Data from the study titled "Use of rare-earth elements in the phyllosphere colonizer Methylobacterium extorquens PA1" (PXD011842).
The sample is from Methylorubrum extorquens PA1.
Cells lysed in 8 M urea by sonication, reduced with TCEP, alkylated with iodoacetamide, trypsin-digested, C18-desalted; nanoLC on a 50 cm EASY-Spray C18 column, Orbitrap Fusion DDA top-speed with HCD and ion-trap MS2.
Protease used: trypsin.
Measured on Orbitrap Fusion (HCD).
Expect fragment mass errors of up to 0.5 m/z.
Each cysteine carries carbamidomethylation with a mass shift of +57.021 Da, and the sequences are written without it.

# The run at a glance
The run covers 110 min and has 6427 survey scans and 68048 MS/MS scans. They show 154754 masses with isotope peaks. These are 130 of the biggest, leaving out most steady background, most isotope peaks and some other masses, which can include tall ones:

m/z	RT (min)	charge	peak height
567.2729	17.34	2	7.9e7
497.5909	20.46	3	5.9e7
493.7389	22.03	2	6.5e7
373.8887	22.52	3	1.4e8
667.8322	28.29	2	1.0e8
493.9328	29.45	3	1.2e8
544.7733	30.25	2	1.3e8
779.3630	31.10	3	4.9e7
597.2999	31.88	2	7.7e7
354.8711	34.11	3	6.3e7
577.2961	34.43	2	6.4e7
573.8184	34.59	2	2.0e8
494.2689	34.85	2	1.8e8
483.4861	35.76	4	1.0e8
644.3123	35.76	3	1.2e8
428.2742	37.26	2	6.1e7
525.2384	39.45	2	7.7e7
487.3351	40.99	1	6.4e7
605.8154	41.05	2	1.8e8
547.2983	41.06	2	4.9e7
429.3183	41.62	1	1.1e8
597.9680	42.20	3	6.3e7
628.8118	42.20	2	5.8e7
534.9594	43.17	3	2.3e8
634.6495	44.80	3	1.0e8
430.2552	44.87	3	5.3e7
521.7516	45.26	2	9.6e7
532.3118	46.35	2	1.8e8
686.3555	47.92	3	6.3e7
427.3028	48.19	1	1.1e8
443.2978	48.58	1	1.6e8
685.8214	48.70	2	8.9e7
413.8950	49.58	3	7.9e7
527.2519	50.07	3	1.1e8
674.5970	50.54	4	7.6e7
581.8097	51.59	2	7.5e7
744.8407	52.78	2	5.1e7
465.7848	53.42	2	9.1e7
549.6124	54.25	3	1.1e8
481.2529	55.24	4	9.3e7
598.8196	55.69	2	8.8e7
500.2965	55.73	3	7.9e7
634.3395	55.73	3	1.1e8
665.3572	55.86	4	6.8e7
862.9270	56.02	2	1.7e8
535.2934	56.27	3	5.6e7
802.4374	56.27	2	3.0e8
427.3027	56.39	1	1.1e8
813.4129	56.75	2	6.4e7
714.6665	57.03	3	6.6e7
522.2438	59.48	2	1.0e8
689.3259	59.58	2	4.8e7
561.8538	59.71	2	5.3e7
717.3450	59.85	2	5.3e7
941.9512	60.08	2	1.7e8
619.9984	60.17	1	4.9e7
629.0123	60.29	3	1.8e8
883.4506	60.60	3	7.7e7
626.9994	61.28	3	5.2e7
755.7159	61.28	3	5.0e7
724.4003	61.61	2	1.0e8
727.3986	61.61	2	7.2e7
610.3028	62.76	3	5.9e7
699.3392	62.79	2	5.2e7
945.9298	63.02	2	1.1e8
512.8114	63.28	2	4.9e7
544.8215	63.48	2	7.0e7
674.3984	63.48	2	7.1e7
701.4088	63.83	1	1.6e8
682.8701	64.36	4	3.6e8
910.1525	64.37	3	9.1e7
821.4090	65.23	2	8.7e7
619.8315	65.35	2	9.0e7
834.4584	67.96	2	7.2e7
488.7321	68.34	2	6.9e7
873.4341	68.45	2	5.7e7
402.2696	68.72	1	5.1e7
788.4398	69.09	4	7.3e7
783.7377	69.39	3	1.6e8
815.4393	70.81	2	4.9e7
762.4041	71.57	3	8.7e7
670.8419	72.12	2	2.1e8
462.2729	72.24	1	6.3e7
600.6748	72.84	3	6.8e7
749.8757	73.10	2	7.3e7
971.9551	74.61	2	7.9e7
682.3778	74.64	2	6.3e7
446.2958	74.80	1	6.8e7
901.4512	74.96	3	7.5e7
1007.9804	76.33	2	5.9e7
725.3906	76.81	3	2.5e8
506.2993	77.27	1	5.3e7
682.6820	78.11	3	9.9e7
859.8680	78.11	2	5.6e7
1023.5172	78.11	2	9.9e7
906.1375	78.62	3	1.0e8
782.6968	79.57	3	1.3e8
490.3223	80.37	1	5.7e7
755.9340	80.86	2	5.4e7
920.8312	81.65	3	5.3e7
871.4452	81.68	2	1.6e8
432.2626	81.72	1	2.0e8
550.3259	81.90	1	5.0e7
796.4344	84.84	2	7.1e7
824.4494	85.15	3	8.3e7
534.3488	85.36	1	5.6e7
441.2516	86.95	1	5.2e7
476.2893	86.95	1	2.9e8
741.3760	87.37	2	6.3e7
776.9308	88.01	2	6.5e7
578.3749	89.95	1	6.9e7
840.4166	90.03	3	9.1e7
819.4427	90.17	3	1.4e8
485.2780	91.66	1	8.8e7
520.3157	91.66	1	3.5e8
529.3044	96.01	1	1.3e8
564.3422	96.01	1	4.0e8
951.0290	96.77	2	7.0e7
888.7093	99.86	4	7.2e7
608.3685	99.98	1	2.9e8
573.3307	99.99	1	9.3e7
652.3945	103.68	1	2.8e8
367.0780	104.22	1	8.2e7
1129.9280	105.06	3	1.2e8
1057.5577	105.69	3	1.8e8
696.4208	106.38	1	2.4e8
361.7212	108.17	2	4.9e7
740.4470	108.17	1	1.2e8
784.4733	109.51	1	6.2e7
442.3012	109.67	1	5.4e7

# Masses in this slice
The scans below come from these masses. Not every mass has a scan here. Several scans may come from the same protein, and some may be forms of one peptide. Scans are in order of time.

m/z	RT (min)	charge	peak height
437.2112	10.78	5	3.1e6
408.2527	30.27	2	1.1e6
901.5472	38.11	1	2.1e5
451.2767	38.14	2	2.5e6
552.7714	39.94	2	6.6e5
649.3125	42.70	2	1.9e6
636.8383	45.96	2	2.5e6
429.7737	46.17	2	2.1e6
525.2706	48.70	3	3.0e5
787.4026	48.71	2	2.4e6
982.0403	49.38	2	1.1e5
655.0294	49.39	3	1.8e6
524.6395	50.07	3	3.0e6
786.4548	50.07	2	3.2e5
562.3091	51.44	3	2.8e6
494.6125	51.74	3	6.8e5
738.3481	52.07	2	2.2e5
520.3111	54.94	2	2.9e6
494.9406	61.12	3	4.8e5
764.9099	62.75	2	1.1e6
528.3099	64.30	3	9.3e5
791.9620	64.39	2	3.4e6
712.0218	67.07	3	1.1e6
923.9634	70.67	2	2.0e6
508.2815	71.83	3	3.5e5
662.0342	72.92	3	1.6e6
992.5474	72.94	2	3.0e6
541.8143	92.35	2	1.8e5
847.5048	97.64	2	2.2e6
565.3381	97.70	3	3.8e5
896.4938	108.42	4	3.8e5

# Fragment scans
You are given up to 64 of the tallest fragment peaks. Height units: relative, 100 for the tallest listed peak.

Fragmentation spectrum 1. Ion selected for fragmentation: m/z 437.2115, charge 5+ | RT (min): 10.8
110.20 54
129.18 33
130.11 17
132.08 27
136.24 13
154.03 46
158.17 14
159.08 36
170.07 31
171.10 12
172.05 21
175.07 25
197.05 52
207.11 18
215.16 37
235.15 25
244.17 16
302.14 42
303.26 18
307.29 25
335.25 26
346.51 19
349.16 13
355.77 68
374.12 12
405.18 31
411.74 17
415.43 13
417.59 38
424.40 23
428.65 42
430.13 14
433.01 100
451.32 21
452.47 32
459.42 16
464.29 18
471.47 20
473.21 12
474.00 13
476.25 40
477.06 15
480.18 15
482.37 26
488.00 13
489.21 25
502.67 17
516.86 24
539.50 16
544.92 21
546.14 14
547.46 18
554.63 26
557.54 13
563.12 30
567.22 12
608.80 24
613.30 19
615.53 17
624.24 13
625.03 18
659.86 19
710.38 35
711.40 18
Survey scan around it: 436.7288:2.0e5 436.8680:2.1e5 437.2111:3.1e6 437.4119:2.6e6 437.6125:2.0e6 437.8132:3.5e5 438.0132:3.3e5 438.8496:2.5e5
Labelled peaks:
y(1) +R: 175.07
y(3) +TE: 405.18
y(4) +A: 476.25
y(5) +H: 613.30
y(6) +P: 710.38
imm H: 110.20
imm W: 159.08
y(4) iso1: 477.06
y(6) iso1: 711.40
Call: WATHGRPNETNAHPHATER 99%
From: Glutamine--fructose-6-phosphate aminotransferase [isomerizing] (glmS, B7KP50, Methylorubrum extorquens)

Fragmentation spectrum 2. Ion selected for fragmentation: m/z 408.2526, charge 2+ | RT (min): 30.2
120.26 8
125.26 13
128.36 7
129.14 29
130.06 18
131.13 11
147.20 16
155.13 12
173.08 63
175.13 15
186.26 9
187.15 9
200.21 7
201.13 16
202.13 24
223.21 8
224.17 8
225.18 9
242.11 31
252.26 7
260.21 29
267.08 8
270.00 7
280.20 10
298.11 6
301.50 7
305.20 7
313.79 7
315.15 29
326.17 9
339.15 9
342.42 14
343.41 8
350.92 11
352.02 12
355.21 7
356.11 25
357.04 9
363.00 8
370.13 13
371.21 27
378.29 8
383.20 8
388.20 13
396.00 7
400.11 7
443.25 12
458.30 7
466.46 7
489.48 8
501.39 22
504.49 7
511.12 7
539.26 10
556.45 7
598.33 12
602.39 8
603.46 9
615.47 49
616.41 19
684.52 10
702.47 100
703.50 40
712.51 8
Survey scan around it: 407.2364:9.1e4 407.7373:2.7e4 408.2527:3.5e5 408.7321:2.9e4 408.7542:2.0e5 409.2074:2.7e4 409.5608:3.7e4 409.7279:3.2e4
Labelled peaks:
y(1) +K: 147.20
y(2) +L: 260.21
y(3) +Q: 388.20
y(4) +L: 501.39
y(5) +N: 615.47
y(6) +S: 702.47
b(2) +LS: 201.13
b(3) +N: 315.15
b(5) +LQ: 556.45
y(1)-H2O: 129.14
b(3)-NH3: 298.11
a(2): 173.08
y(5) iso1: 616.41
y(6) iso1: 703.50
Call: LSNLQLK 99%
From: Glutamine--fructose-6-phosphate aminotransferase [isomerizing] (glmS, B7KP50, Methylorubrum extorquens)

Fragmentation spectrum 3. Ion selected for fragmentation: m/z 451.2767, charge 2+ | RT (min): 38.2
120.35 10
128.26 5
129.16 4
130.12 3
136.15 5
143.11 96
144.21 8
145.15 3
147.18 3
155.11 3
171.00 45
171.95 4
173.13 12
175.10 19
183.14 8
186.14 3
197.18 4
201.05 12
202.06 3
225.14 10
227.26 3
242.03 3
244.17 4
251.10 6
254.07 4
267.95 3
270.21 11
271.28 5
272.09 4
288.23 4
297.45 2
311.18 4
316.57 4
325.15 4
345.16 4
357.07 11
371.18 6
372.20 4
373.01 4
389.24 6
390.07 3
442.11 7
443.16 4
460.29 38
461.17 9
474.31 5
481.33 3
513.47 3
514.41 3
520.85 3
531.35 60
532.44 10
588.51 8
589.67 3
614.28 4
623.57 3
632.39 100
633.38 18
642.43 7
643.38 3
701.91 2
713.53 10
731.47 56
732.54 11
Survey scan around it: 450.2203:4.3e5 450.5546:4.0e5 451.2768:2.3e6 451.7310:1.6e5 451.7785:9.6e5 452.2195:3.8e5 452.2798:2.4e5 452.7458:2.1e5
Labelled peaks:
y(1) +R: 175.10
y(2) +L: 288.23
y(3) +T: 389.24
y(4) +A: 460.29
y(5) +A: 531.35
y(6) +T: 632.39
y(7) +V: 731.47
b(2) +GI: 171.00
b(3) +V: 270.21
b(4) +T: 371.18
y(7)-H2O: 713.53
a(2): 143.11
y(4) iso1: 461.17
y(5) iso1: 532.44
y(6) iso1: 633.38
y(7) iso1: 732.54
Call: GIVTAATLR 99%
From: ABC-type nitrate/sulfonate/bicarbonate transport systems periplasmic components-like protein (Mchl_3663, B7KWC5, Methylorubrum extorquens)

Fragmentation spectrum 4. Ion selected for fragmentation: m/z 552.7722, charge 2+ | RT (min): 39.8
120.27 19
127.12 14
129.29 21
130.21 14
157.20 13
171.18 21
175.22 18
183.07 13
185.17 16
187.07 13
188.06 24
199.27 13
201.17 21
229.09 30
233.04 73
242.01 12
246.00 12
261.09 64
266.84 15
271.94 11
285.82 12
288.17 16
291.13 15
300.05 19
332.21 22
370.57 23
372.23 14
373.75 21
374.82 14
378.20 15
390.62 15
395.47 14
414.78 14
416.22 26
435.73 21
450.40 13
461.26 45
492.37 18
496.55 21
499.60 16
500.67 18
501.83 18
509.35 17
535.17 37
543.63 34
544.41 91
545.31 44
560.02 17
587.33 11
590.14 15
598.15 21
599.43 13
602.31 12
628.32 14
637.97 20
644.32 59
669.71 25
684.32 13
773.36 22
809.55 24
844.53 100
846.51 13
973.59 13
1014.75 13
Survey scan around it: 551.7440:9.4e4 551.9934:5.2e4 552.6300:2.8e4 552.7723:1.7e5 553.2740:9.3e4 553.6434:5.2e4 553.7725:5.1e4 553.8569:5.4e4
Labelled peaks:
y(1) +R: 175.22
y(2) +A: 246.00
y(4) +GL: 416.22
y(5) +E: 545.31
y(6) +V: 644.32
y(7) +E: 773.36
y(8) +A: 844.53
y(9) +E: 973.59
b(2) +ME: 261.09
b(3) +A: 332.21
b(4) +E: 461.26
y(1)-H2O: 157.20
y(2)-NH3: 229.09
a(2): 233.04
precursor-H2O 2+: 543.63
Call: MEAEVEGLAR 99%
From: Glutamine--fructose-6-phosphate aminotransferase [isomerizing] (glmS, B7KP50, Methylorubrum extorquens)

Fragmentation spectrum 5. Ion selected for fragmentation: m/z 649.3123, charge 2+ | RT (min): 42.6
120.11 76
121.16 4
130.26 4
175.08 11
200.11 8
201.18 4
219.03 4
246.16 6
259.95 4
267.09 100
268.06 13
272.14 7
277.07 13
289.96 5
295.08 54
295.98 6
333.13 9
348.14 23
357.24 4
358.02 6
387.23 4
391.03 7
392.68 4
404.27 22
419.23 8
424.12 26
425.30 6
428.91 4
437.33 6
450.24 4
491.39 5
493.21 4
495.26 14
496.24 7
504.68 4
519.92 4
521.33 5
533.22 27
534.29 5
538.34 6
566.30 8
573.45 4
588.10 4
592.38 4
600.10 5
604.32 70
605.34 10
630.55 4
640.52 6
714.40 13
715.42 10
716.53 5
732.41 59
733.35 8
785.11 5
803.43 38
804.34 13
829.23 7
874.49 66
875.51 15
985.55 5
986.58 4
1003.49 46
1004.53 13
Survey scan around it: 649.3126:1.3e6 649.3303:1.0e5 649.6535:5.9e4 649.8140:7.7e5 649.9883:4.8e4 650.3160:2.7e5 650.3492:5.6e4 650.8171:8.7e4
Labelled peaks:
y(1) +R: 175.08
y(2) +A: 246.16
y(3) +S: 333.13
y(4) +A: 404.27
y(5) +E: 533.22
y(6) +A: 604.32
y(7) +Q: 732.41
y(8) +A: 803.43
y(9) +A: 874.49
y(10) +E: 1003.49
b(2) +FF: 295.08
b(3) +E: 424.12
b(4) +A: 495.26
b(5) +A: 566.30
y(4)-NH3: 387.23
y(7)-H2O: 714.40
y(10)-H2O: 985.55
b(2)-H2O: 277.07
a(2): 267.09
a(5): 538.34
b(3) iso1: 425.30
y(5) iso1: 534.29
y(6) iso1: 605.34
y(7) iso1: 733.35
y(8) iso1: 804.34
y(9) iso1: 875.51
y(10)-H2O iso1: 986.58
y(10) iso1: 1004.53
Call: FFEAAQAEASAR 99%
From: ABC-type nitrate/sulfonate/bicarbonate transport systems periplasmic components-like protein (Mchl_3663, B7KWC5, Methylorubrum extorquens)

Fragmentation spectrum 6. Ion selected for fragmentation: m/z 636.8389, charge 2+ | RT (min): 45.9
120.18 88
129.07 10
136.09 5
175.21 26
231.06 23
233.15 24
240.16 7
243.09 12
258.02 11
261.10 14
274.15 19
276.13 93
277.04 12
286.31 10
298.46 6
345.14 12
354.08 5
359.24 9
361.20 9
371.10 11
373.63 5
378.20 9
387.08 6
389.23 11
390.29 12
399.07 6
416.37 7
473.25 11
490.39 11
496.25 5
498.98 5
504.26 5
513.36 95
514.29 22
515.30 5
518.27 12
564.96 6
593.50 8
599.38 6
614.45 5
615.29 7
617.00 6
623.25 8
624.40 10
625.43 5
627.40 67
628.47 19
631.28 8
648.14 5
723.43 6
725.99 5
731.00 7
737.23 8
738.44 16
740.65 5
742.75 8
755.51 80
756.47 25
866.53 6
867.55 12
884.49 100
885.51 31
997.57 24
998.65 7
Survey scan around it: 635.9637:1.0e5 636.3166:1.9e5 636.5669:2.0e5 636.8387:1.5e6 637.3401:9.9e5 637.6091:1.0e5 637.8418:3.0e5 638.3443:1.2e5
Labelled peaks:
y(1) +R: 175.21
y(2) +V: 274.15
y(3) +A: 345.14
y(4) +A: 416.37
y(5) +P: 513.36
y(6) +N: 627.40
y(7) +Q: 755.51
y(7) 2+: 378.20
y(8) +E: 884.49
y(9) +L: 997.57
b(2) +GA: 129.07
b(3) +F: 276.13
b(4) +L: 389.23
b(5) +E: 518.27
y(5)-NH3: 496.25
y(7)-NH3: 738.44
y(8)-H2O: 866.53
y(8)-NH3: 867.55
y(11)-H2O 2+: 599.38
a(4): 361.20
a(5) or y(9)-H2O 2+: 490.39
imm F: 120.18
y(5) iso1: 514.29
y(6) iso1: 628.47
y(7) iso1: 756.47
y(8) iso1: 885.51
y(9) iso1: 998.65
Call: GAFLEQNPAAVR 99%
From: ABC-type nitrate/sulfonate/bicarbonate transport systems periplasmic components-like protein (Mchl_3663, B7KWC5, Methylorubrum extorquens)

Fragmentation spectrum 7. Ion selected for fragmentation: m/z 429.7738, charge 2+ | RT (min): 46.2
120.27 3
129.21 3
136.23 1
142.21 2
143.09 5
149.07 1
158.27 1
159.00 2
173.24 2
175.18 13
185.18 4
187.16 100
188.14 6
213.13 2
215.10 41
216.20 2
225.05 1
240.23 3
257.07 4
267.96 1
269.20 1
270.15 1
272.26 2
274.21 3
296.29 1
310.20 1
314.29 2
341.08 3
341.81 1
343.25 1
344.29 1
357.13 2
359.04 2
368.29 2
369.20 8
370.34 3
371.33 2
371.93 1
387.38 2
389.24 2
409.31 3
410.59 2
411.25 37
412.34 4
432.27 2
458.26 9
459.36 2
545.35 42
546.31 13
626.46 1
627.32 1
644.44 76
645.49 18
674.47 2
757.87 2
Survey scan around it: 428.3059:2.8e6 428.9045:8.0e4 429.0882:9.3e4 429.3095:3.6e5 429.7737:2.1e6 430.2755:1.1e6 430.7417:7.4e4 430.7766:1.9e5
Labelled peaks:
y(1) +R: 175.18
y(2) +V: 274.21
y(3) +I: 387.38
y(4) +A: 458.26
y(5) +S: 545.35
y(6) +V: 644.44
b(2) +TL: 215.10
y(3)-H2O: 369.20
a(2): 187.16
y(4) iso1: 459.36
y(5) iso1: 546.31
y(6) iso1: 645.49
Call: TLVSAIVR 99%
From: ABC-type nitrate/sulfonate/bicarbonate transport systems periplasmic components-like protein (Mchl_3663, B7KWC5, Methylorubrum extorquens)

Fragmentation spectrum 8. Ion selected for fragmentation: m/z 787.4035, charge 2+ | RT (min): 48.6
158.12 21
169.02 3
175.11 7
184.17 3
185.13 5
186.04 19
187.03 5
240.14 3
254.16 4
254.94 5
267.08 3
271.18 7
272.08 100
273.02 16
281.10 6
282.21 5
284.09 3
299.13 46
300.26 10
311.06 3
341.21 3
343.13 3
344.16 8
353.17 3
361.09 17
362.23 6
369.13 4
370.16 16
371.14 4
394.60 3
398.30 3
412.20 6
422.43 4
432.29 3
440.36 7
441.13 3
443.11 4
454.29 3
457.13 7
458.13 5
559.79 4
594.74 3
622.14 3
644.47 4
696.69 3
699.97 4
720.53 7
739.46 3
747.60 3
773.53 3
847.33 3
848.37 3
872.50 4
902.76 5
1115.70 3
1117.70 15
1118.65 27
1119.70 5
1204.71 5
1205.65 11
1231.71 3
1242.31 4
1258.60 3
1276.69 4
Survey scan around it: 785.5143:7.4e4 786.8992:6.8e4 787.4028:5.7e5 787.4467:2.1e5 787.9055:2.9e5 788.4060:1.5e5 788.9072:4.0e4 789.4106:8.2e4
Labelled peaks:
y(1) +R: 175.11
y(2) +P: 272.08
y(6): 720.53
y(10): 1117.70
b(2) +NA: 186.04
b(3) +L: 299.13
b(4) +A: 370.16
b(5) +S: 457.13
y(2)-H2O: 254.16
y(3)-H2O: 369.13
y(12)-NH3: 1258.60
b(2)-NH3: 169.02
b(3)-H2O: 281.10
b(4)-NH3: 353.17
a(3): 271.18
a(2) or y(1)-NH3: 158.12
b(4) iso1: 371.14
Call: NALASPATQYVADPR 99%
From: ABC-type nitrate/sulfonate/bicarbonate transport systems periplasmic components-like protein (Mchl_3663, B7KWC5, Methylorubrum extorquens)

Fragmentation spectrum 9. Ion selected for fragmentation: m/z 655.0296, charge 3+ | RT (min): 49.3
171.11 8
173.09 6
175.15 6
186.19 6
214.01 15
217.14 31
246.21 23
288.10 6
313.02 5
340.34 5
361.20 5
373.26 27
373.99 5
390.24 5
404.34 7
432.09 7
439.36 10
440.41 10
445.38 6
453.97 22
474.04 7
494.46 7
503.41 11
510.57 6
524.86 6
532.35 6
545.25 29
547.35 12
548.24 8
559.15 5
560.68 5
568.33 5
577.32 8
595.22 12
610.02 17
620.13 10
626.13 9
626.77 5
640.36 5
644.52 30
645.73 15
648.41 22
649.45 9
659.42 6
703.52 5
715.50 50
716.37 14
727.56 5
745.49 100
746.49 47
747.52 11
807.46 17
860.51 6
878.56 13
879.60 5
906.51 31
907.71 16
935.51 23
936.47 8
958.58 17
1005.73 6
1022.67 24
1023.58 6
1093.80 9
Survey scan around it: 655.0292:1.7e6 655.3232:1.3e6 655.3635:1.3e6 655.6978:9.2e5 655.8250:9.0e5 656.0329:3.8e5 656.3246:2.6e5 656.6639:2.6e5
Labelled peaks:
y(1) +R: 175.15
y(2) +A: 246.21
y(5) +STI: 547.35
y(6) +T: 648.41
y(7) +P: 745.49
y(7) 2+: 373.26
y(9) +NV: 958.58
b(8): 807.46
b(8) 2+: 404.34
b(9) +V: 906.51
b(9) 2+: 453.97
b(10) +V: 1005.73
b(10) 2+: 503.41
b(12) 2+ +NV: 610.02
y(6) iso1: 649.45
y(7) iso1: 746.49
b(9) iso1: 907.71
Call: AQGQHTLAVVNVPTSTIAR 99%
From: Glutamine--fructose-6-phosphate aminotransferase [isomerizing] (glmS, B7KP50, Methylorubrum extorquens)

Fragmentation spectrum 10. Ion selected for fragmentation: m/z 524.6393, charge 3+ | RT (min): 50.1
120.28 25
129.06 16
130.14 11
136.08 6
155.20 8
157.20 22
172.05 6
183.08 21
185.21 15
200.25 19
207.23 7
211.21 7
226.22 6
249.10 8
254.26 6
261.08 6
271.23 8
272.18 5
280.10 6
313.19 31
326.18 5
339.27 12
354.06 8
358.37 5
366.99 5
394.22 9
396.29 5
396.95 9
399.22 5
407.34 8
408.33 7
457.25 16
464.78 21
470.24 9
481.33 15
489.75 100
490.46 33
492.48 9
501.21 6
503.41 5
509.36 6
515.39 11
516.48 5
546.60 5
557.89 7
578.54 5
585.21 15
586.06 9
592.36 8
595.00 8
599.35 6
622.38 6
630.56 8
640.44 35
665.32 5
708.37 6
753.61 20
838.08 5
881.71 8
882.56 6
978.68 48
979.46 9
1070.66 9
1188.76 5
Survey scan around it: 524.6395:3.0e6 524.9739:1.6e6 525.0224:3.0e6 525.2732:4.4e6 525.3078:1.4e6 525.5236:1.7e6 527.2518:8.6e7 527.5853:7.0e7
Labelled peaks:
y(3) 2+ +HTR: 207.23
y(4) +G: 470.24
y(6) +GI: 640.44
y(7) +I: 753.61
y(9) +GA: 881.71
y(10) +P: 978.68
y(10) 2+: 489.75
y(11) 2+ +L: 546.60
y(12) +P: 1188.76
y(12) 2+: 595.00
y(13) 2+ +A: 630.56
b(2) +LA: 185.21
b(3) +Q: 313.19
b(5) +AP: 481.33
y(3)-NH3: 396.29
y(6)-H2O: 622.38
a(2) or y(1)-H2O: 157.20
y(9) iso1: 882.56
Call: LAQAPLPGAIGIGHTR 99%
From: Glutamine--fructose-6-phosphate aminotransferase [isomerizing] (glmS, B7KP50, Methylorubrum extorquens)

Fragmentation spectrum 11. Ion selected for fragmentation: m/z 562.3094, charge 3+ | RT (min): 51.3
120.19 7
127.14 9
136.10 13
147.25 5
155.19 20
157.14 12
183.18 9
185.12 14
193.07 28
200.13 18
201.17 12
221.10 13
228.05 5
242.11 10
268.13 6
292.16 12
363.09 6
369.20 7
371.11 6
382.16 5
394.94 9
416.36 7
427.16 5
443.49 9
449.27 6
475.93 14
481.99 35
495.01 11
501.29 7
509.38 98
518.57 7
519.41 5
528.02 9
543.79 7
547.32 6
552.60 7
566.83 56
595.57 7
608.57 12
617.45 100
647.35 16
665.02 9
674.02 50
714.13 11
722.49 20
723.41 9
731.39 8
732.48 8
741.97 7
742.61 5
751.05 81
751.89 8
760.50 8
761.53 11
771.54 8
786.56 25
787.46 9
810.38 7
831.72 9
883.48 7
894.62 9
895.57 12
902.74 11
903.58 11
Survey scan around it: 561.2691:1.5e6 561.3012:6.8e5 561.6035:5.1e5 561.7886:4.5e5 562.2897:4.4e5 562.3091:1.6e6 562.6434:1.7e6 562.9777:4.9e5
Labelled peaks:
y(7) 2+: 394.94
y(10) 2+ +GTA: 509.38
y(11) 2+ +D: 566.83
y(12) 2+ +T: 617.45
y(13) 2+ +L: 674.02
y(14) 2+ +P: 722.49
y(14) 3+: 481.99
y(15) 2+ +G: 751.05
y(16) 2+ +A: 786.56
b(2) +LA: 185.12
b(3) +G: 242.11
b(10) 2+: 449.27
y(13)-H2O 2+: 665.02
y(15)-H2O 2+: 741.97
a(2) or y(1)-H2O: 157.14
imm F: 120.19
Call: LAGPLTDGTAPAAAFRR 99%
From: ABC-type nitrate/sulfonate/bicarbonate transport systems periplasmic components-like protein (Mchl_3663, B7KWC5, Methylorubrum extorquens)

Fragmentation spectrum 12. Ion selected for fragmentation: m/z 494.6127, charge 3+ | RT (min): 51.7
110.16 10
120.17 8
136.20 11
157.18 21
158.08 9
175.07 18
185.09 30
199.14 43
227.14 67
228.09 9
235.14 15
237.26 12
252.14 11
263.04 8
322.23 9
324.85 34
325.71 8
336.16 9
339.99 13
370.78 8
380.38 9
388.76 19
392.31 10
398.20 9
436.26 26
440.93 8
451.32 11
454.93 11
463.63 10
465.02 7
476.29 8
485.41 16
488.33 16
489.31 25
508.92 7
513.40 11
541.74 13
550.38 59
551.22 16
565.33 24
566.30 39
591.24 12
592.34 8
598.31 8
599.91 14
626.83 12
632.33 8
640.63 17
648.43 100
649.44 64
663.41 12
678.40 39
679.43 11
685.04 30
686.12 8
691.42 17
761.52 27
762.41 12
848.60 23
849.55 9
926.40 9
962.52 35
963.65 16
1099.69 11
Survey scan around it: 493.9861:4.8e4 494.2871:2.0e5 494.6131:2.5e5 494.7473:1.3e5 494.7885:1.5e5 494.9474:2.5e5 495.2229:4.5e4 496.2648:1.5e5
Labelled peaks:
y(1) +R: 175.07
y(2) +F: 322.23
y(3) +N: 436.26
y(4) +E: 565.33
y(5) +I: 678.40
y(7) +GI: 848.60
y(8) +N: 962.52
y(9) +H: 1099.69
y(9) 2+: 550.38
y(10) 2+ +V: 599.91
y(12) 2+ +AV: 685.04
b(2) +LA: 185.09
b(7): 691.42
a(2) or y(1)-H2O: 157.18
imm H: 110.16
imm F: 120.17
y(5) iso1: 679.43
y(7) iso1: 849.55
y(8) iso1: 963.65
Call: LAVVHNGIIENFR 99%
From: Glutamine--fructose-6-phosphate aminotransferase [isomerizing] (glmS, B7KP50, Methylorubrum extorquens)

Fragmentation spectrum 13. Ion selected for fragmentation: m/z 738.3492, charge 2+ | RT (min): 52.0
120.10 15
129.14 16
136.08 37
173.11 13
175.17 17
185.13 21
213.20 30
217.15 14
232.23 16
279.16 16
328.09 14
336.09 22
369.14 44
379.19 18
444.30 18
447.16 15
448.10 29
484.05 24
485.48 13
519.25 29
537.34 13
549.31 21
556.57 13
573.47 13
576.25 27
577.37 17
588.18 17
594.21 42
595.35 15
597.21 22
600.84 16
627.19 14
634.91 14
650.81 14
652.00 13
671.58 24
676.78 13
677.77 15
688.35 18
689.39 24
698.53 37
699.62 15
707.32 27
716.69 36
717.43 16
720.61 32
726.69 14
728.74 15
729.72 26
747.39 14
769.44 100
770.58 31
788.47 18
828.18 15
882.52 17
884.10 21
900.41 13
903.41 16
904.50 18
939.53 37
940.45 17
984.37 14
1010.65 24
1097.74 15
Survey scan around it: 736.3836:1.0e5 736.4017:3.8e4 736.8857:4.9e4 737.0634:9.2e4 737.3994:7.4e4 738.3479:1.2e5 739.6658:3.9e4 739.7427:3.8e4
Labelled peaks:
y(1) +R: 175.17
y(2) +G: 232.23
y(3) +H: 369.14
y(5) +LD: 597.21
y(6) +T: 698.53
y(7) +A: 769.44
y(8) +I: 882.52
y(9) +G: 939.53
y(10) +A: 1010.65
y(11) +S: 1097.74
y(11) 2+: 549.31
y(13) 2+ +YD: 688.35
b(3) +[Carbamyl]-GYD: 379.19
b(5) +SA: 537.34
b(6) +G: 594.21
b(7) +I: 707.32
b(4)-H2O: 448.10
b(5)-H2O: 519.25
b(6)-H2O: 576.25
b(7)-H2O: 689.39
imm Y: 136.08
b(6) iso1: 595.35
y(6) iso1: 699.62
y(7) iso1: 770.58
y(9) iso1: 940.45
Call: [Carbamyl]-GYDSAGIATLDHGR 85%
From: Glutamine--fructose-6-phosphate aminotransferase [isomerizing] (glmS, B7KP50, Methylorubrum extorquens)

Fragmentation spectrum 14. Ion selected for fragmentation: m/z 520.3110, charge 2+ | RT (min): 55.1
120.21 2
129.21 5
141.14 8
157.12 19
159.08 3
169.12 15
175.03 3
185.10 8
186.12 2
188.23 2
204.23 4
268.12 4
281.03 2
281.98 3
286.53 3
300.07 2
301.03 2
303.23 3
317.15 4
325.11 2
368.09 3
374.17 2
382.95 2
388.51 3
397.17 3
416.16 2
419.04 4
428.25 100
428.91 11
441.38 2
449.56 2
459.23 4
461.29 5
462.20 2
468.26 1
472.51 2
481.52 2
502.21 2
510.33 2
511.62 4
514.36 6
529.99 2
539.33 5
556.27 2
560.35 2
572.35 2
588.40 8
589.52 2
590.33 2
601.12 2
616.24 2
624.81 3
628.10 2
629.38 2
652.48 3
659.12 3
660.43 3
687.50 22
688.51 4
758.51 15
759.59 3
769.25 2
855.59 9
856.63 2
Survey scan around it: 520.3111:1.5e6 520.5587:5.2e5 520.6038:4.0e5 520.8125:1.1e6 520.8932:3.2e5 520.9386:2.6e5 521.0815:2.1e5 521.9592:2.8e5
Labelled peaks:
y(2) +GK: 204.23
y(3) +L: 317.15
y(6) +EAA: 588.40
y(7) +V: 687.50
y(8) +A: 758.51
y(9) +P: 855.59
y(9) 2+: 428.25
b(2) +AL: 185.10
b(7): 652.48
y(1)-H2O: 129.21
a(2): 157.12
y(6) iso1: 589.52
y(7) iso1: 688.51
y(8) iso1: 759.59
y(9) iso1: 856.63
Call: ALPAVEAALGK 99%
From: ABC-type nitrate/sulfonate/bicarbonate transport systems periplasmic components-like protein (Mchl_3663, B7KWC5, Methylorubrum extorquens)

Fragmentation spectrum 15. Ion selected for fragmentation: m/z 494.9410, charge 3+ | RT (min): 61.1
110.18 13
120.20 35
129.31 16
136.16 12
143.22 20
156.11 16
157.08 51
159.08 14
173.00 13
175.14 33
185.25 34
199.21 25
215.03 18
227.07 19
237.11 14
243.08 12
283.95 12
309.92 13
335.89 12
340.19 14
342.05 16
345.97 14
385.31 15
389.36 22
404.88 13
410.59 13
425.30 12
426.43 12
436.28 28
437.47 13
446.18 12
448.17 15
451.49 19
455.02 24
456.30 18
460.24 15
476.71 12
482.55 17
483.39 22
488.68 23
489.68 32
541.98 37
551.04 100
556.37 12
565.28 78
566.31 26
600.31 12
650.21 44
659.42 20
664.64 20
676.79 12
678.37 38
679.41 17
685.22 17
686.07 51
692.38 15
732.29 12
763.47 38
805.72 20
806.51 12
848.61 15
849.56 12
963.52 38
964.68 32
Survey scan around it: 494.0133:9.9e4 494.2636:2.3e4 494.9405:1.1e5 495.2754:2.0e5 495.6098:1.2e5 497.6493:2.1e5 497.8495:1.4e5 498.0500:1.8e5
Against scan 12, this peptide measures about 0.98 Da heavier. Shared peaks include scan 12's b(2), y(1), y(3), y(4), y(5), y(7) and y(10) 2+.
Labelled peaks:
y(1) +R: 175.14
y(3) +NF: 436.28
y(4) +E: 565.28
y(5) +I: 678.37
y(7) +GI: 848.61
y(8) +N[Deamidated]: 963.52
y(8) 2+: 482.55
y(9) 2+ +H: 551.04
y(10) 2+ +V: 600.31
y(11) 2+ +V: 650.21
b(2) +LA: 185.25
b(7): 692.38
a(2) or y(1)-H2O: 157.08
imm H: 110.18
imm F: 120.20
y(4) iso1: 566.31
y(5) iso1: 679.41
Call: LAVVHN[Deamidated]GIIENFR 98%
From: Glutamine--fructose-6-phosphate aminotransferase [isomerizing] (glmS, B7KP50, Methylorubrum extorquens)

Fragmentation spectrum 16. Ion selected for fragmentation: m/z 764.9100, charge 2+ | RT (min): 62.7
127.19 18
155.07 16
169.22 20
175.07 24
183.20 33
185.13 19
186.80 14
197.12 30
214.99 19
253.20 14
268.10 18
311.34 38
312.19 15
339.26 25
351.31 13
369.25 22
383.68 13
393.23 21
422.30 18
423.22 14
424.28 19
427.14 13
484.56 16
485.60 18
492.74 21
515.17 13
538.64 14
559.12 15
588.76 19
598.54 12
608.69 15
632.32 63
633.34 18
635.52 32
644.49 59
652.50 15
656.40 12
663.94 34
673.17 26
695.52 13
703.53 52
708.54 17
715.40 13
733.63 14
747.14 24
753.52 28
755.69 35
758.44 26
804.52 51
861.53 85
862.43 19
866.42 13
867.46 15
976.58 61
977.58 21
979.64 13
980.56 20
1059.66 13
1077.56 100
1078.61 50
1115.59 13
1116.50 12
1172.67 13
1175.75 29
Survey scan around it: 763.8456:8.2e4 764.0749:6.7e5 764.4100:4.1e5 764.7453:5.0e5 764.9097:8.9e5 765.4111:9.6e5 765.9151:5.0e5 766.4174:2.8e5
Compared with scan 11, this peptide measures about 156.10 Da lighter. Recurring here: scan 11's b(2). Moved by the same mass, divided by the ion's charge: scan 11's y(14) 2+ to 644.49 (y(13) 2+ here), y(15) 2+ to 673.17 (y(14) 2+ here), y(16) 2+ to 708.54 (y(15) 2+ here).
Labelled peaks:
y(1) +R: 175.07
y(3) +AF: 393.23
y(6) +PAA: 632.32
y(7) +A: 703.53
y(8) +T: 804.52
y(9) +G: 861.53
y(10) +D: 976.58
y(11) +T: 1077.56
y(13) 2+ +PL: 644.49
y(14) 2+ +G: 673.17
y(15) 2+ +A: 708.54
b(2) +LA: 185.13
b(4) +GP: 339.26
y(12)-H2O: 1172.67
a(5): 424.28
precursor-H2O 2+: 755.69
y(6) iso1: 633.34
y(9) iso1: 862.43
y(10) iso1: 977.58
y(11) iso1: 1078.61
Call: LAGPLTDGTAPAAAFR 99%
From: ABC-type nitrate/sulfonate/bicarbonate transport systems periplasmic components-like protein (Mchl_3663, B7KWC5, Methylorubrum extorquens)

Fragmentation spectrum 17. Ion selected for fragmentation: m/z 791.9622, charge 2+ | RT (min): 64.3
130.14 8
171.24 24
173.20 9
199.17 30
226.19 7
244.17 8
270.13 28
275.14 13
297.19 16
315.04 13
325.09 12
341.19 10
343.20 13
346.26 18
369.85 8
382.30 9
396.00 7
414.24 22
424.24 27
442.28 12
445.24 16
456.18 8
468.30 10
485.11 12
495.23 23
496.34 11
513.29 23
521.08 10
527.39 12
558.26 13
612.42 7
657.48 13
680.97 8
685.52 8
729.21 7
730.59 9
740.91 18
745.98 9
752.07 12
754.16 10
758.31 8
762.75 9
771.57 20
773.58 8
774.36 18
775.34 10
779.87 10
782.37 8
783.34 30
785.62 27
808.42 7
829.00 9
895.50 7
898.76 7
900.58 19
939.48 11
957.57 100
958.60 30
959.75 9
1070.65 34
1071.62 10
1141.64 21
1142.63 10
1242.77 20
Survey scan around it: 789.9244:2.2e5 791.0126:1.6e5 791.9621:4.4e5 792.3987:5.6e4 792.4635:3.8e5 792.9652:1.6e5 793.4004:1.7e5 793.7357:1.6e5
Labelled peaks:
y(3) +GAK: 275.14
y(4) +A: 346.26
y(5) +V: 445.24
y(6) +L: 558.26
y(7) +V: 657.48
y(8) +N: 771.57
y(9) +E: 900.58
y(10) +G: 957.57
y(11) +I: 1070.65
y(12) +A: 1141.64
y(13) +T: 1242.77
b(2) +VV: 199.17
b(3) +A: 270.13
b(4) +A: 341.19
b(5) +T: 442.28
b(6) +A: 513.29
y(1)-NH3: 130.14
b(5)-H2O: 424.24
b(6)-H2O: 495.23
a(2): 171.24
a(5): 414.24
y(10) iso1: 958.60
y(11) iso1: 1071.62
y(12) iso1: 1142.63
Call: VVAATAIGENVLVAGAK 99%
From: ABC-type nitrate/sulfonate/bicarbonate transport systems periplasmic components-like protein (Mchl_3663, B7KWC5, Methylorubrum extorquens)

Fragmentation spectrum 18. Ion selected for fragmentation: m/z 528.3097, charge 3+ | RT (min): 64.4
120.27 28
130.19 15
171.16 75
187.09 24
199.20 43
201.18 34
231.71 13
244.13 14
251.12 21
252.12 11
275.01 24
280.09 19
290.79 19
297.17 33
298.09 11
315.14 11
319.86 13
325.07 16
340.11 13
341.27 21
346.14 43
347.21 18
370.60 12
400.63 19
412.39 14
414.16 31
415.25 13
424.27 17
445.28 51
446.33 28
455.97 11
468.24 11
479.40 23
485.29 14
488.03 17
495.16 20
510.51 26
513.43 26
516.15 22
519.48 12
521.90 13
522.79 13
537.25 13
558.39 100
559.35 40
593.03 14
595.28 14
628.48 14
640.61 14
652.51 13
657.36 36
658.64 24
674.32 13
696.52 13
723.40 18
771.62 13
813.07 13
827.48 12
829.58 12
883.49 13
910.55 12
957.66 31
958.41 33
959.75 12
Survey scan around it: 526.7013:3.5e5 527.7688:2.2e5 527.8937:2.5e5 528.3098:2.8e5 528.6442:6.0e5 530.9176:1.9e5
Same neutral mass as scan 17, in a different charge state and at about the same time. The peaks in common include that scan's b(2), b(4), y(3), y(4), y(5), y(6), y(8) and y(10).
Labelled peaks:
y(3) +GAK: 275.01
y(4) +A: 346.14
y(5) +V: 445.28
y(6) +L: 558.39
y(8) +NV: 771.62
y(10) +GE: 957.66
y(10) 2+: 479.40
b(2) +VV: 199.20
b(4) +AA: 341.27
y(2)-NH3: 201.18
b(5)-H2O: 424.27
a(2): 171.16
b(11) 2+ or b(6): 513.43
y(7) or y(14) 2+: 657.36
y(6) iso1: 559.35
Call: VVAATAIGENVLVAGAK 99%
From: ABC-type nitrate/sulfonate/bicarbonate transport systems periplasmic components-like protein (Mchl_3663, B7KWC5, Methylorubrum extorquens)

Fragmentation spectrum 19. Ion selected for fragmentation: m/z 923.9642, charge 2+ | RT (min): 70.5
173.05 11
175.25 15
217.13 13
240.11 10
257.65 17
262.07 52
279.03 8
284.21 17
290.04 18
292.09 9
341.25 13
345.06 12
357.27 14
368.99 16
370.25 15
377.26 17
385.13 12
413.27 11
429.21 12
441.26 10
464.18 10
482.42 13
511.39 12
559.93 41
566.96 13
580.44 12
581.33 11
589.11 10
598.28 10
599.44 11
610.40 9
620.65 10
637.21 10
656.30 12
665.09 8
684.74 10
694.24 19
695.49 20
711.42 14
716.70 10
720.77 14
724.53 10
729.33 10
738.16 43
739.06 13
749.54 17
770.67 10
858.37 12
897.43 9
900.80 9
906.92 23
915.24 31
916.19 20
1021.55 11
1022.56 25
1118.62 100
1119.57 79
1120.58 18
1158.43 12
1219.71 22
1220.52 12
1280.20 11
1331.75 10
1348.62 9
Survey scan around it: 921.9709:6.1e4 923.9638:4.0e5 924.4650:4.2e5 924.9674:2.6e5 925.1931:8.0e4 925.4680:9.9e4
Labelled peaks:
y(1) +R: 175.25
y(2) +S: 262.07
y(3) +D: 377.26
y(5) +LF: 637.21
y(6) +G: 694.24
y(9) +PTE: 1021.55
y(9) 2+: 511.39
y(10) +P: 1118.62
y(10) 2+: 559.93
y(11) +T: 1219.71
b(3) +LGI: 284.21
b(7): 729.33
b(5)-H2O: 482.42
b(7)-H2O: 711.42
b(6)-H2O or y(11) 2+: 610.40
precursor-H2O 2+: 915.24
y(10) iso1: 1119.57
y(11) iso1: 1220.52
Call: LGISEQTPPTEGLFDSR 99%
From: a variant or close relative of ABC-type nitrate/sulfonate/bicarbonate transport systems periplasmic components-like protein (Mchl_3663, B7KWC5, Methylorubrum extorquens)

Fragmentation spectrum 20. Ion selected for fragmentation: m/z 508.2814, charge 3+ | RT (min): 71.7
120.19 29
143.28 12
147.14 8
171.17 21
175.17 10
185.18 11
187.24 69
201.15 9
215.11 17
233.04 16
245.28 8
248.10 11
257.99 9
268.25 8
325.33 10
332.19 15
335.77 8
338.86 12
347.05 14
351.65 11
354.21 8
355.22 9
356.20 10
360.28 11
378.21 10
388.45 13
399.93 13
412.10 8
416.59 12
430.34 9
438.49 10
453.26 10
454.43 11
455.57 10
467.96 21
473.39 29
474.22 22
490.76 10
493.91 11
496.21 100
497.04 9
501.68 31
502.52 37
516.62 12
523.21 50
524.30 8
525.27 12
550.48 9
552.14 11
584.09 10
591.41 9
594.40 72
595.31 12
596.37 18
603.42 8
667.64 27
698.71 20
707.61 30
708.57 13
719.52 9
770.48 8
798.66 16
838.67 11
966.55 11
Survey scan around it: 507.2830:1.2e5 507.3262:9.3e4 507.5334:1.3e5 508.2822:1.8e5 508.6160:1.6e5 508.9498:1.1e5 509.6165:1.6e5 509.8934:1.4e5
Labelled peaks:
y(1) +K: 147.14
y(2) +T: 248.10
y(4) +FQ: 523.21
y(5) +A: 594.40
y(6) +L: 707.61
y(9) +GAM: 966.55
b(2) +TI: 215.11
b(9)-H2O 2+: 399.93
a(2): 187.24
b(7)-H2O or y(12)-H2O 2+: 596.37
precursor-H2O 3+: 502.52
imm F: 120.19
y(4) iso1: 524.30
y(5) iso1: 595.31
y(6) iso1: 708.57
Call: TIVAATGAMLAFQTK 99%
From: ABC-type nitrate/sulfonate/bicarbonate transport systems periplasmic components-like protein (Mchl_3663, B7KWC5, Methylorubrum extorquens)

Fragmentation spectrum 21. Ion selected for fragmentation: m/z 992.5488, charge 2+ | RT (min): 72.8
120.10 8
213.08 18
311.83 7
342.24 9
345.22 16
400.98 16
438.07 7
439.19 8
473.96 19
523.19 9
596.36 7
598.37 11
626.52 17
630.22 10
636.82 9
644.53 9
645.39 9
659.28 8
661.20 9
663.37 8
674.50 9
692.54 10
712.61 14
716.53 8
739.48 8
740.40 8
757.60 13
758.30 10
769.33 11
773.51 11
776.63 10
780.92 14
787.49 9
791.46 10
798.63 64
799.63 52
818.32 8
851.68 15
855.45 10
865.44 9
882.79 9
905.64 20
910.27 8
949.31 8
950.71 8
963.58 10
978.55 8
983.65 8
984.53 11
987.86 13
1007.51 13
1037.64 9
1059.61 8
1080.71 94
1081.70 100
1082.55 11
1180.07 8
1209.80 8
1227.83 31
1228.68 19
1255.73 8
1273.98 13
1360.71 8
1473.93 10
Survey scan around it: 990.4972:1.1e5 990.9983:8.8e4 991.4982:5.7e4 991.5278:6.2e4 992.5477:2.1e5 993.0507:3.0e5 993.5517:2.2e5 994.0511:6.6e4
Labelled peaks:
y(3) +AVR: 345.22
y(8): 798.63
y(11) +PGQ: 1080.71
y(12) +F: 1227.83
b(2) +LV: 213.08
b(8): 757.60
y(12)-H2O: 1209.80
b(8)-H2O: 739.48
a(13): 1255.73
b(7)-H2O or y(6)-H2O: 626.52
y(6) or b(7): 644.53
imm F: 120.10
y(12) iso1: 1228.68
Call: LVASGSELFPGQPGTVVAVR 90%
From: ABC-type nitrate/sulfonate/bicarbonate transport systems periplasmic components-like protein (Mchl_3663, B7KWC5, Methylorubrum extorquens)

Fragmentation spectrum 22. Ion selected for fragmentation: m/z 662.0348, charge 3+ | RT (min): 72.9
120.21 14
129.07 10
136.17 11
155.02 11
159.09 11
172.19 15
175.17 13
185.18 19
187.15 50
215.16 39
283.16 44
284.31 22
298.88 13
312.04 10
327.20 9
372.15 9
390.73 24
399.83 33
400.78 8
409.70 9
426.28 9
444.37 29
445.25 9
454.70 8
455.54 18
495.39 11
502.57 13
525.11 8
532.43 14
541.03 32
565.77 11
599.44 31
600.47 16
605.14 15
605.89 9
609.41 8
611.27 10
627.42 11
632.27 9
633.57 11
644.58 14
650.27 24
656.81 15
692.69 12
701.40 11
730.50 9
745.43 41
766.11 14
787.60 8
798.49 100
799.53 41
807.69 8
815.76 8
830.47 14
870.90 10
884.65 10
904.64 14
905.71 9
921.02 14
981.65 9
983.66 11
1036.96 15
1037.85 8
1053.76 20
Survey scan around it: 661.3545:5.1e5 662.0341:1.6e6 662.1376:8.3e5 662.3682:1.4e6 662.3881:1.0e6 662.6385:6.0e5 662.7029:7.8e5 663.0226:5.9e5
Labelled peaks:
y(1) +R: 175.17
y(4) +VAV: 444.37
y(6) +TV: 644.58
y(7) +G: 701.40
y(8) +P: 798.49
y(8) 2+: 399.83
y(10) +GQ: 983.66
y(11) 2+ +P: 541.03
y(16) 2+: 807.69
b(9): 904.64
b(13)-H2O 2+: 633.57
imm F: 120.21
y(4) iso1: 445.25
y(8) iso1: 799.53
Call: LVASGSELFPGQPGTVVAVR 90%
From: ABC-type nitrate/sulfonate/bicarbonate transport systems periplasmic components-like protein (Mchl_3663, B7KWC5, Methylorubrum extorquens)

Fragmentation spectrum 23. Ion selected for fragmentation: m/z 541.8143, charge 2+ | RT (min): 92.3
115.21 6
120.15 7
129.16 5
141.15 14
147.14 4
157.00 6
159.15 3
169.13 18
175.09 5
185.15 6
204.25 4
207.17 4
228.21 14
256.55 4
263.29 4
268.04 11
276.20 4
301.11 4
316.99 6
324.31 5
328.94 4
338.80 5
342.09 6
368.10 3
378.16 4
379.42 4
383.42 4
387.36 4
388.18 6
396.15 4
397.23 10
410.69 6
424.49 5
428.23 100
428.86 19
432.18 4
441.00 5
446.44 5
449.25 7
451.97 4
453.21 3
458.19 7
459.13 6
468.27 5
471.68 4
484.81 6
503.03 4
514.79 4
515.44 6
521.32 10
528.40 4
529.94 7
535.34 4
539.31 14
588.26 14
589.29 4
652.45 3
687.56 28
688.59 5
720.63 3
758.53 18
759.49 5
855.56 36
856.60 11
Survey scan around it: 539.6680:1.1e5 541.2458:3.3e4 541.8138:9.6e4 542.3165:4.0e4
Compared with scan 14, the neutral mass is about 43.01 Da heavier. Shared peaks include scan 14's y(2), y(6), y(7), y(8), y(9) and y(9) 2+. Moved by the same mass: scan 14's b(2) to 228.21.
Labelled peaks:
y(1) +K: 147.14
y(2) +G: 204.25
y(4) +AL: 388.18
y(6) +EA: 588.26
y(7) +V: 687.56
y(8) +A: 758.53
y(9) +P: 855.56
y(9) 2+: 428.23
b(1) +[Carbamyl]-A: 115.21
b(2) +L: 228.21
b(4) +PA: 396.15
y(1)-H2O: 129.16
y(6) iso1: 589.29
y(7) iso1: 688.59
y(8) iso1: 759.49
y(9) iso1: 856.60
Call: [Carbamyl]-ALPAVEAALGK 80%
From: ABC-type nitrate/sulfonate/bicarbonate transport systems periplasmic components-like protein (Mchl_3663, B7KWC5, Methylorubrum extorquens), if the peptide is right

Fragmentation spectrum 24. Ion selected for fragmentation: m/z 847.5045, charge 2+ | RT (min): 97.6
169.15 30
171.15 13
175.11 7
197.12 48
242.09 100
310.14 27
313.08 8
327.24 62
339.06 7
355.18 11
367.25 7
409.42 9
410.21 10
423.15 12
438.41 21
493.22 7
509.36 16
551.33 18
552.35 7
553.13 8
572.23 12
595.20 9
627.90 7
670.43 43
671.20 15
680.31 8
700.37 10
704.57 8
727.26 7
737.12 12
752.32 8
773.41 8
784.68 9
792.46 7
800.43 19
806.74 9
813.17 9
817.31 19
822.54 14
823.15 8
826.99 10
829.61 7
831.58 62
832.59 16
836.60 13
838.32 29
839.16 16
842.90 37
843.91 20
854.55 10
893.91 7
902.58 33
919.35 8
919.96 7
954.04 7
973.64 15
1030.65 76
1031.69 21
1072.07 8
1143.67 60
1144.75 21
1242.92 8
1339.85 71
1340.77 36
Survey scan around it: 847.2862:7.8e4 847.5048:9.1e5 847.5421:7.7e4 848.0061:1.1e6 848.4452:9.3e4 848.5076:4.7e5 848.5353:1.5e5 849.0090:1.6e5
Labelled peaks:
y(1) +R: 175.11
y(7): 831.58
y(8) +A: 902.58
y(9) +A: 973.64
y(10) +G: 1030.65
y(11) +L: 1143.67
y(12) +V: 1242.92
y(13) +P: 1339.85
y(13) 2+: 670.43
y(14) 2+ +I: 727.26
b(2) +IG: 171.15
b(3) +A: 242.09
b(4) +I: 355.18
b(6) +PV: 551.33
b(9) +LGA: 792.46
a(4): 327.24
b(6) iso1: 552.35
y(7) iso1: 832.59
y(10) iso1: 1031.69
y(11) iso1: 1144.75
y(13) iso1: 1340.77
Call: IGAIPVLGAAPLFVAER 99%
From: ABC-type nitrate/sulfonate/bicarbonate transport systems periplasmic components-like protein (Mchl_3663, B7KWC5, Methylorubrum extorquens)

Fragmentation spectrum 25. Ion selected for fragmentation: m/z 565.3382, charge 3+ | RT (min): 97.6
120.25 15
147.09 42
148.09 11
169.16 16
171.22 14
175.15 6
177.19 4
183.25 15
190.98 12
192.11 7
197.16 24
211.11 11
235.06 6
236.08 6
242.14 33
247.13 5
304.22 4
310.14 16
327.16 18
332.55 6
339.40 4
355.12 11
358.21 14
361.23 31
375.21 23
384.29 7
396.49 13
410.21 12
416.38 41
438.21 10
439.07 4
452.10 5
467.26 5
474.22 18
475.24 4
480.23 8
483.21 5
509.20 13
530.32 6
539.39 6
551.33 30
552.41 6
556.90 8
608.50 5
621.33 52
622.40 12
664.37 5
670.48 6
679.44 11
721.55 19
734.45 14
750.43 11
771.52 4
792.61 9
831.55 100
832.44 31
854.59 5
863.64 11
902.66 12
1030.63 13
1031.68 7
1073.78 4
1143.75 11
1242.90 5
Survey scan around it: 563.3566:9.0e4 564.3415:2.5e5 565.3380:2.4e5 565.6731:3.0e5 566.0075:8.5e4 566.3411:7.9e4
The same neutral mass as scan 24, in a different charge state and at about the same time. The peaks in common include that scan's b(6), b(9), y(1), y(7), y(8), y(10), y(11) and y(13) 2+.
Labelled peaks:
y(1) +R: 175.15
y(2) +E: 304.22
y(3) +A: 375.21
y(4) +V: 474.22
y(5) +F: 621.33
y(6) +L: 734.45
y(7) +P: 831.55
y(7) 2+: 416.38
y(8) +A: 902.66
y(10) +GA: 1030.63
y(11) +L: 1143.75
y(13) 2+ +PV: 670.48
b(2) +IG: 171.22
b(3) +A: 242.14
b(4) +I: 355.12
b(6) +PV: 551.33
b(7) +L: 664.37
b(8) +G: 721.55
b(8) 2+: 361.23
b(9) +A: 792.61
b(10) +A: 863.64
b(12) +PL: 1073.78
y(3)-NH3: 358.21
y(4) iso1: 475.24
b(6) iso1: 552.41
y(5) iso1: 622.40
y(7) iso1: 832.44
y(10) iso1: 1031.68
Call: IGAIPVLGAAPLFVAER 99%
From: ABC-type nitrate/sulfonate/bicarbonate transport systems periplasmic components-like protein (Mchl_3663, B7KWC5, Methylorubrum extorquens)

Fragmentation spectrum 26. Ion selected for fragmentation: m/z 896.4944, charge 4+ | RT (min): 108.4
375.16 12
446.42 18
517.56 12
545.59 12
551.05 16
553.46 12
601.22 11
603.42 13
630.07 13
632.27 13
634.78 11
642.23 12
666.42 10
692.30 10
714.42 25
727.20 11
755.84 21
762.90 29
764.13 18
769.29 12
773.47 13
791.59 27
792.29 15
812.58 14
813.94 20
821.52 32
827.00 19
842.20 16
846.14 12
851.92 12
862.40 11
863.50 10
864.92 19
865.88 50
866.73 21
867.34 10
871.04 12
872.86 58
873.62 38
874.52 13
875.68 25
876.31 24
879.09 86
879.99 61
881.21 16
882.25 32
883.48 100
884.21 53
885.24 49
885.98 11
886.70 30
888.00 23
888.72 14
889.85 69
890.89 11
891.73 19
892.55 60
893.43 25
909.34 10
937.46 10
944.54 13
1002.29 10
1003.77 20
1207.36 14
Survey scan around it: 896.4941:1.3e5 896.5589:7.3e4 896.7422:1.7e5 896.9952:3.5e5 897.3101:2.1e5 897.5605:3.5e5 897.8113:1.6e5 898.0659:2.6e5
Labelled peaks:
y(3) +TVR: 375.16
y(4) +A: 446.42
y(10): 944.54
b(8): 876.31
b(14) 2+: 773.47
b(23) 2+: 1207.36
Call: EVHKVDPADVQILTLGIDAAQQAILAGAVEAATVR 90%
From: ABC-type nitrate/sulfonate/bicarbonate transport systems periplasmic components-like protein (Mchl_3663, B7KWC5, Methylorubrum extorquens)

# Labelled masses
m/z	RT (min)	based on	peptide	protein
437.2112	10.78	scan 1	WATHGRPNETNAHPHATER	glmS
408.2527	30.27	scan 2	LSNLQLK	glmS
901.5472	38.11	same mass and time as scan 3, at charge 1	GIVTAATLR	ABC-type nitrate/sulfonate/bicarbonate transport systems periplasmic components-like protein (B7KWC5)
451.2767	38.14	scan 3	GIVTAATLR	ABC-type nitrate/sulfonate/bicarbonate transport systems periplasmic components-like protein (B7KWC5)
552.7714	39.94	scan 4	MEAEVEGLAR	glmS
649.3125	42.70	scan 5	FFEAAQAEASAR	ABC-type nitrate/sulfonate/bicarbonate transport systems periplasmic components-like protein (B7KWC5)
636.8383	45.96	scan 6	GAFLEQNPAAVR	ABC-type nitrate/sulfonate/bicarbonate transport systems periplasmic components-like protein (B7KWC5)
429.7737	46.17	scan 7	TLVSAIVR	ABC-type nitrate/sulfonate/bicarbonate transport systems periplasmic components-like protein (B7KWC5)
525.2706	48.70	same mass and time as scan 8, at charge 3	NALASPATQYVADPR	ABC-type nitrate/sulfonate/bicarbonate transport systems periplasmic components-like protein (B7KWC5)
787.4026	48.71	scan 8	NALASPATQYVADPR	ABC-type nitrate/sulfonate/bicarbonate transport systems periplasmic components-like protein (B7KWC5)
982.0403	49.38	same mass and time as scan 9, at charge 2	AQGQHTLAVVNVPTSTIAR	glmS
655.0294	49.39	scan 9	AQGQHTLAVVNVPTSTIAR	glmS
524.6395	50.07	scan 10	LAQAPLPGAIGIGHTR	glmS
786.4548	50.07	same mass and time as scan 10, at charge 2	LAQAPLPGAIGIGHTR	glmS
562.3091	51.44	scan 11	LAGPLTDGTAPAAAFRR	ABC-type nitrate/sulfonate/bicarbonate transport systems periplasmic components-like protein (B7KWC5)
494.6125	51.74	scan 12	LAVVHNGIIENFR	glmS
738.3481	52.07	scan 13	[Carbamyl]-GYDSAGIATLDHGR	glmS
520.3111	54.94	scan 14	ALPAVEAALGK	ABC-type nitrate/sulfonate/bicarbonate transport systems periplasmic components-like protein (B7KWC5)
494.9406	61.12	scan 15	LAVVHN[Deamidated]GIIENFR	glmS
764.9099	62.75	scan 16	LAGPLTDGTAPAAAFR	ABC-type nitrate/sulfonate/bicarbonate transport systems periplasmic components-like protein (B7KWC5)
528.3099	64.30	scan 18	VVAATAIGENVLVAGAK	ABC-type nitrate/sulfonate/bicarbonate transport systems periplasmic components-like protein (B7KWC5)
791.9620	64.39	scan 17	VVAATAIGENVLVAGAK	ABC-type nitrate/sulfonate/bicarbonate transport systems periplasmic components-like protein (B7KWC5)
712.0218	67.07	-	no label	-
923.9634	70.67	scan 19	LGISEQTPPTEGLFDSR	a variant or close relative of ABC-type nitrate/sulfonate/bicarbonate transport systems periplasmic components-like protein (B7KWC5)
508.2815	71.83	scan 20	TIVAATGAMLAFQTK	ABC-type nitrate/sulfonate/bicarbonate transport systems periplasmic components-like protein (B7KWC5)
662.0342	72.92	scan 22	LVASGSELFPGQPGTVVAVR	ABC-type nitrate/sulfonate/bicarbonate transport systems periplasmic components-like protein (B7KWC5)
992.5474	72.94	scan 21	LVASGSELFPGQPGTVVAVR	ABC-type nitrate/sulfonate/bicarbonate transport systems periplasmic components-like protein (B7KWC5)
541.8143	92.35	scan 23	[Carbamyl]-ALPAVEAALGK (uncertain)	ABC-type nitrate/sulfonate/bicarbonate transport systems periplasmic components-like protein (B7KWC5), if the peptide is right
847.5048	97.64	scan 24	IGAIPVLGAAPLFVAER	ABC-type nitrate/sulfonate/bicarbonate transport systems periplasmic components-like protein (B7KWC5)
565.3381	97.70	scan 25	IGAIPVLGAAPLFVAER	ABC-type nitrate/sulfonate/bicarbonate transport systems periplasmic components-like protein (B7KWC5)
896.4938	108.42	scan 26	EVHKVDPADVQILTLGIDAAQQAILAGAVEAATVR	ABC-type nitrate/sulfonate/bicarbonate transport systems periplasmic components-like protein (B7KWC5)

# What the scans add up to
- Scans 1, 2, 4, 9, 10, 12, 13 and 15: 7 peptides of Glutamine--fructose-6-phosphate aminotransferase [isomerizing] (glmS, B7KP50, Methylorubrum extorquens). These scans cover residues 28-41, 51-105, 363-381 and 449-458 of its 608 residues.
- Scans 3, 5, 6, 7, 8, 11, 14, 16, 17, 18, 19, 20, 21, 22, 24, 25 and 26: 14 peptides of ABC-type nitrate/sulfonate/bicarbonate transport systems periplasmic components-like protein (Mchl_3663, B7KWC5, Methylorubrum extorquens) or of its close relatives. Scan 23 may belong here too.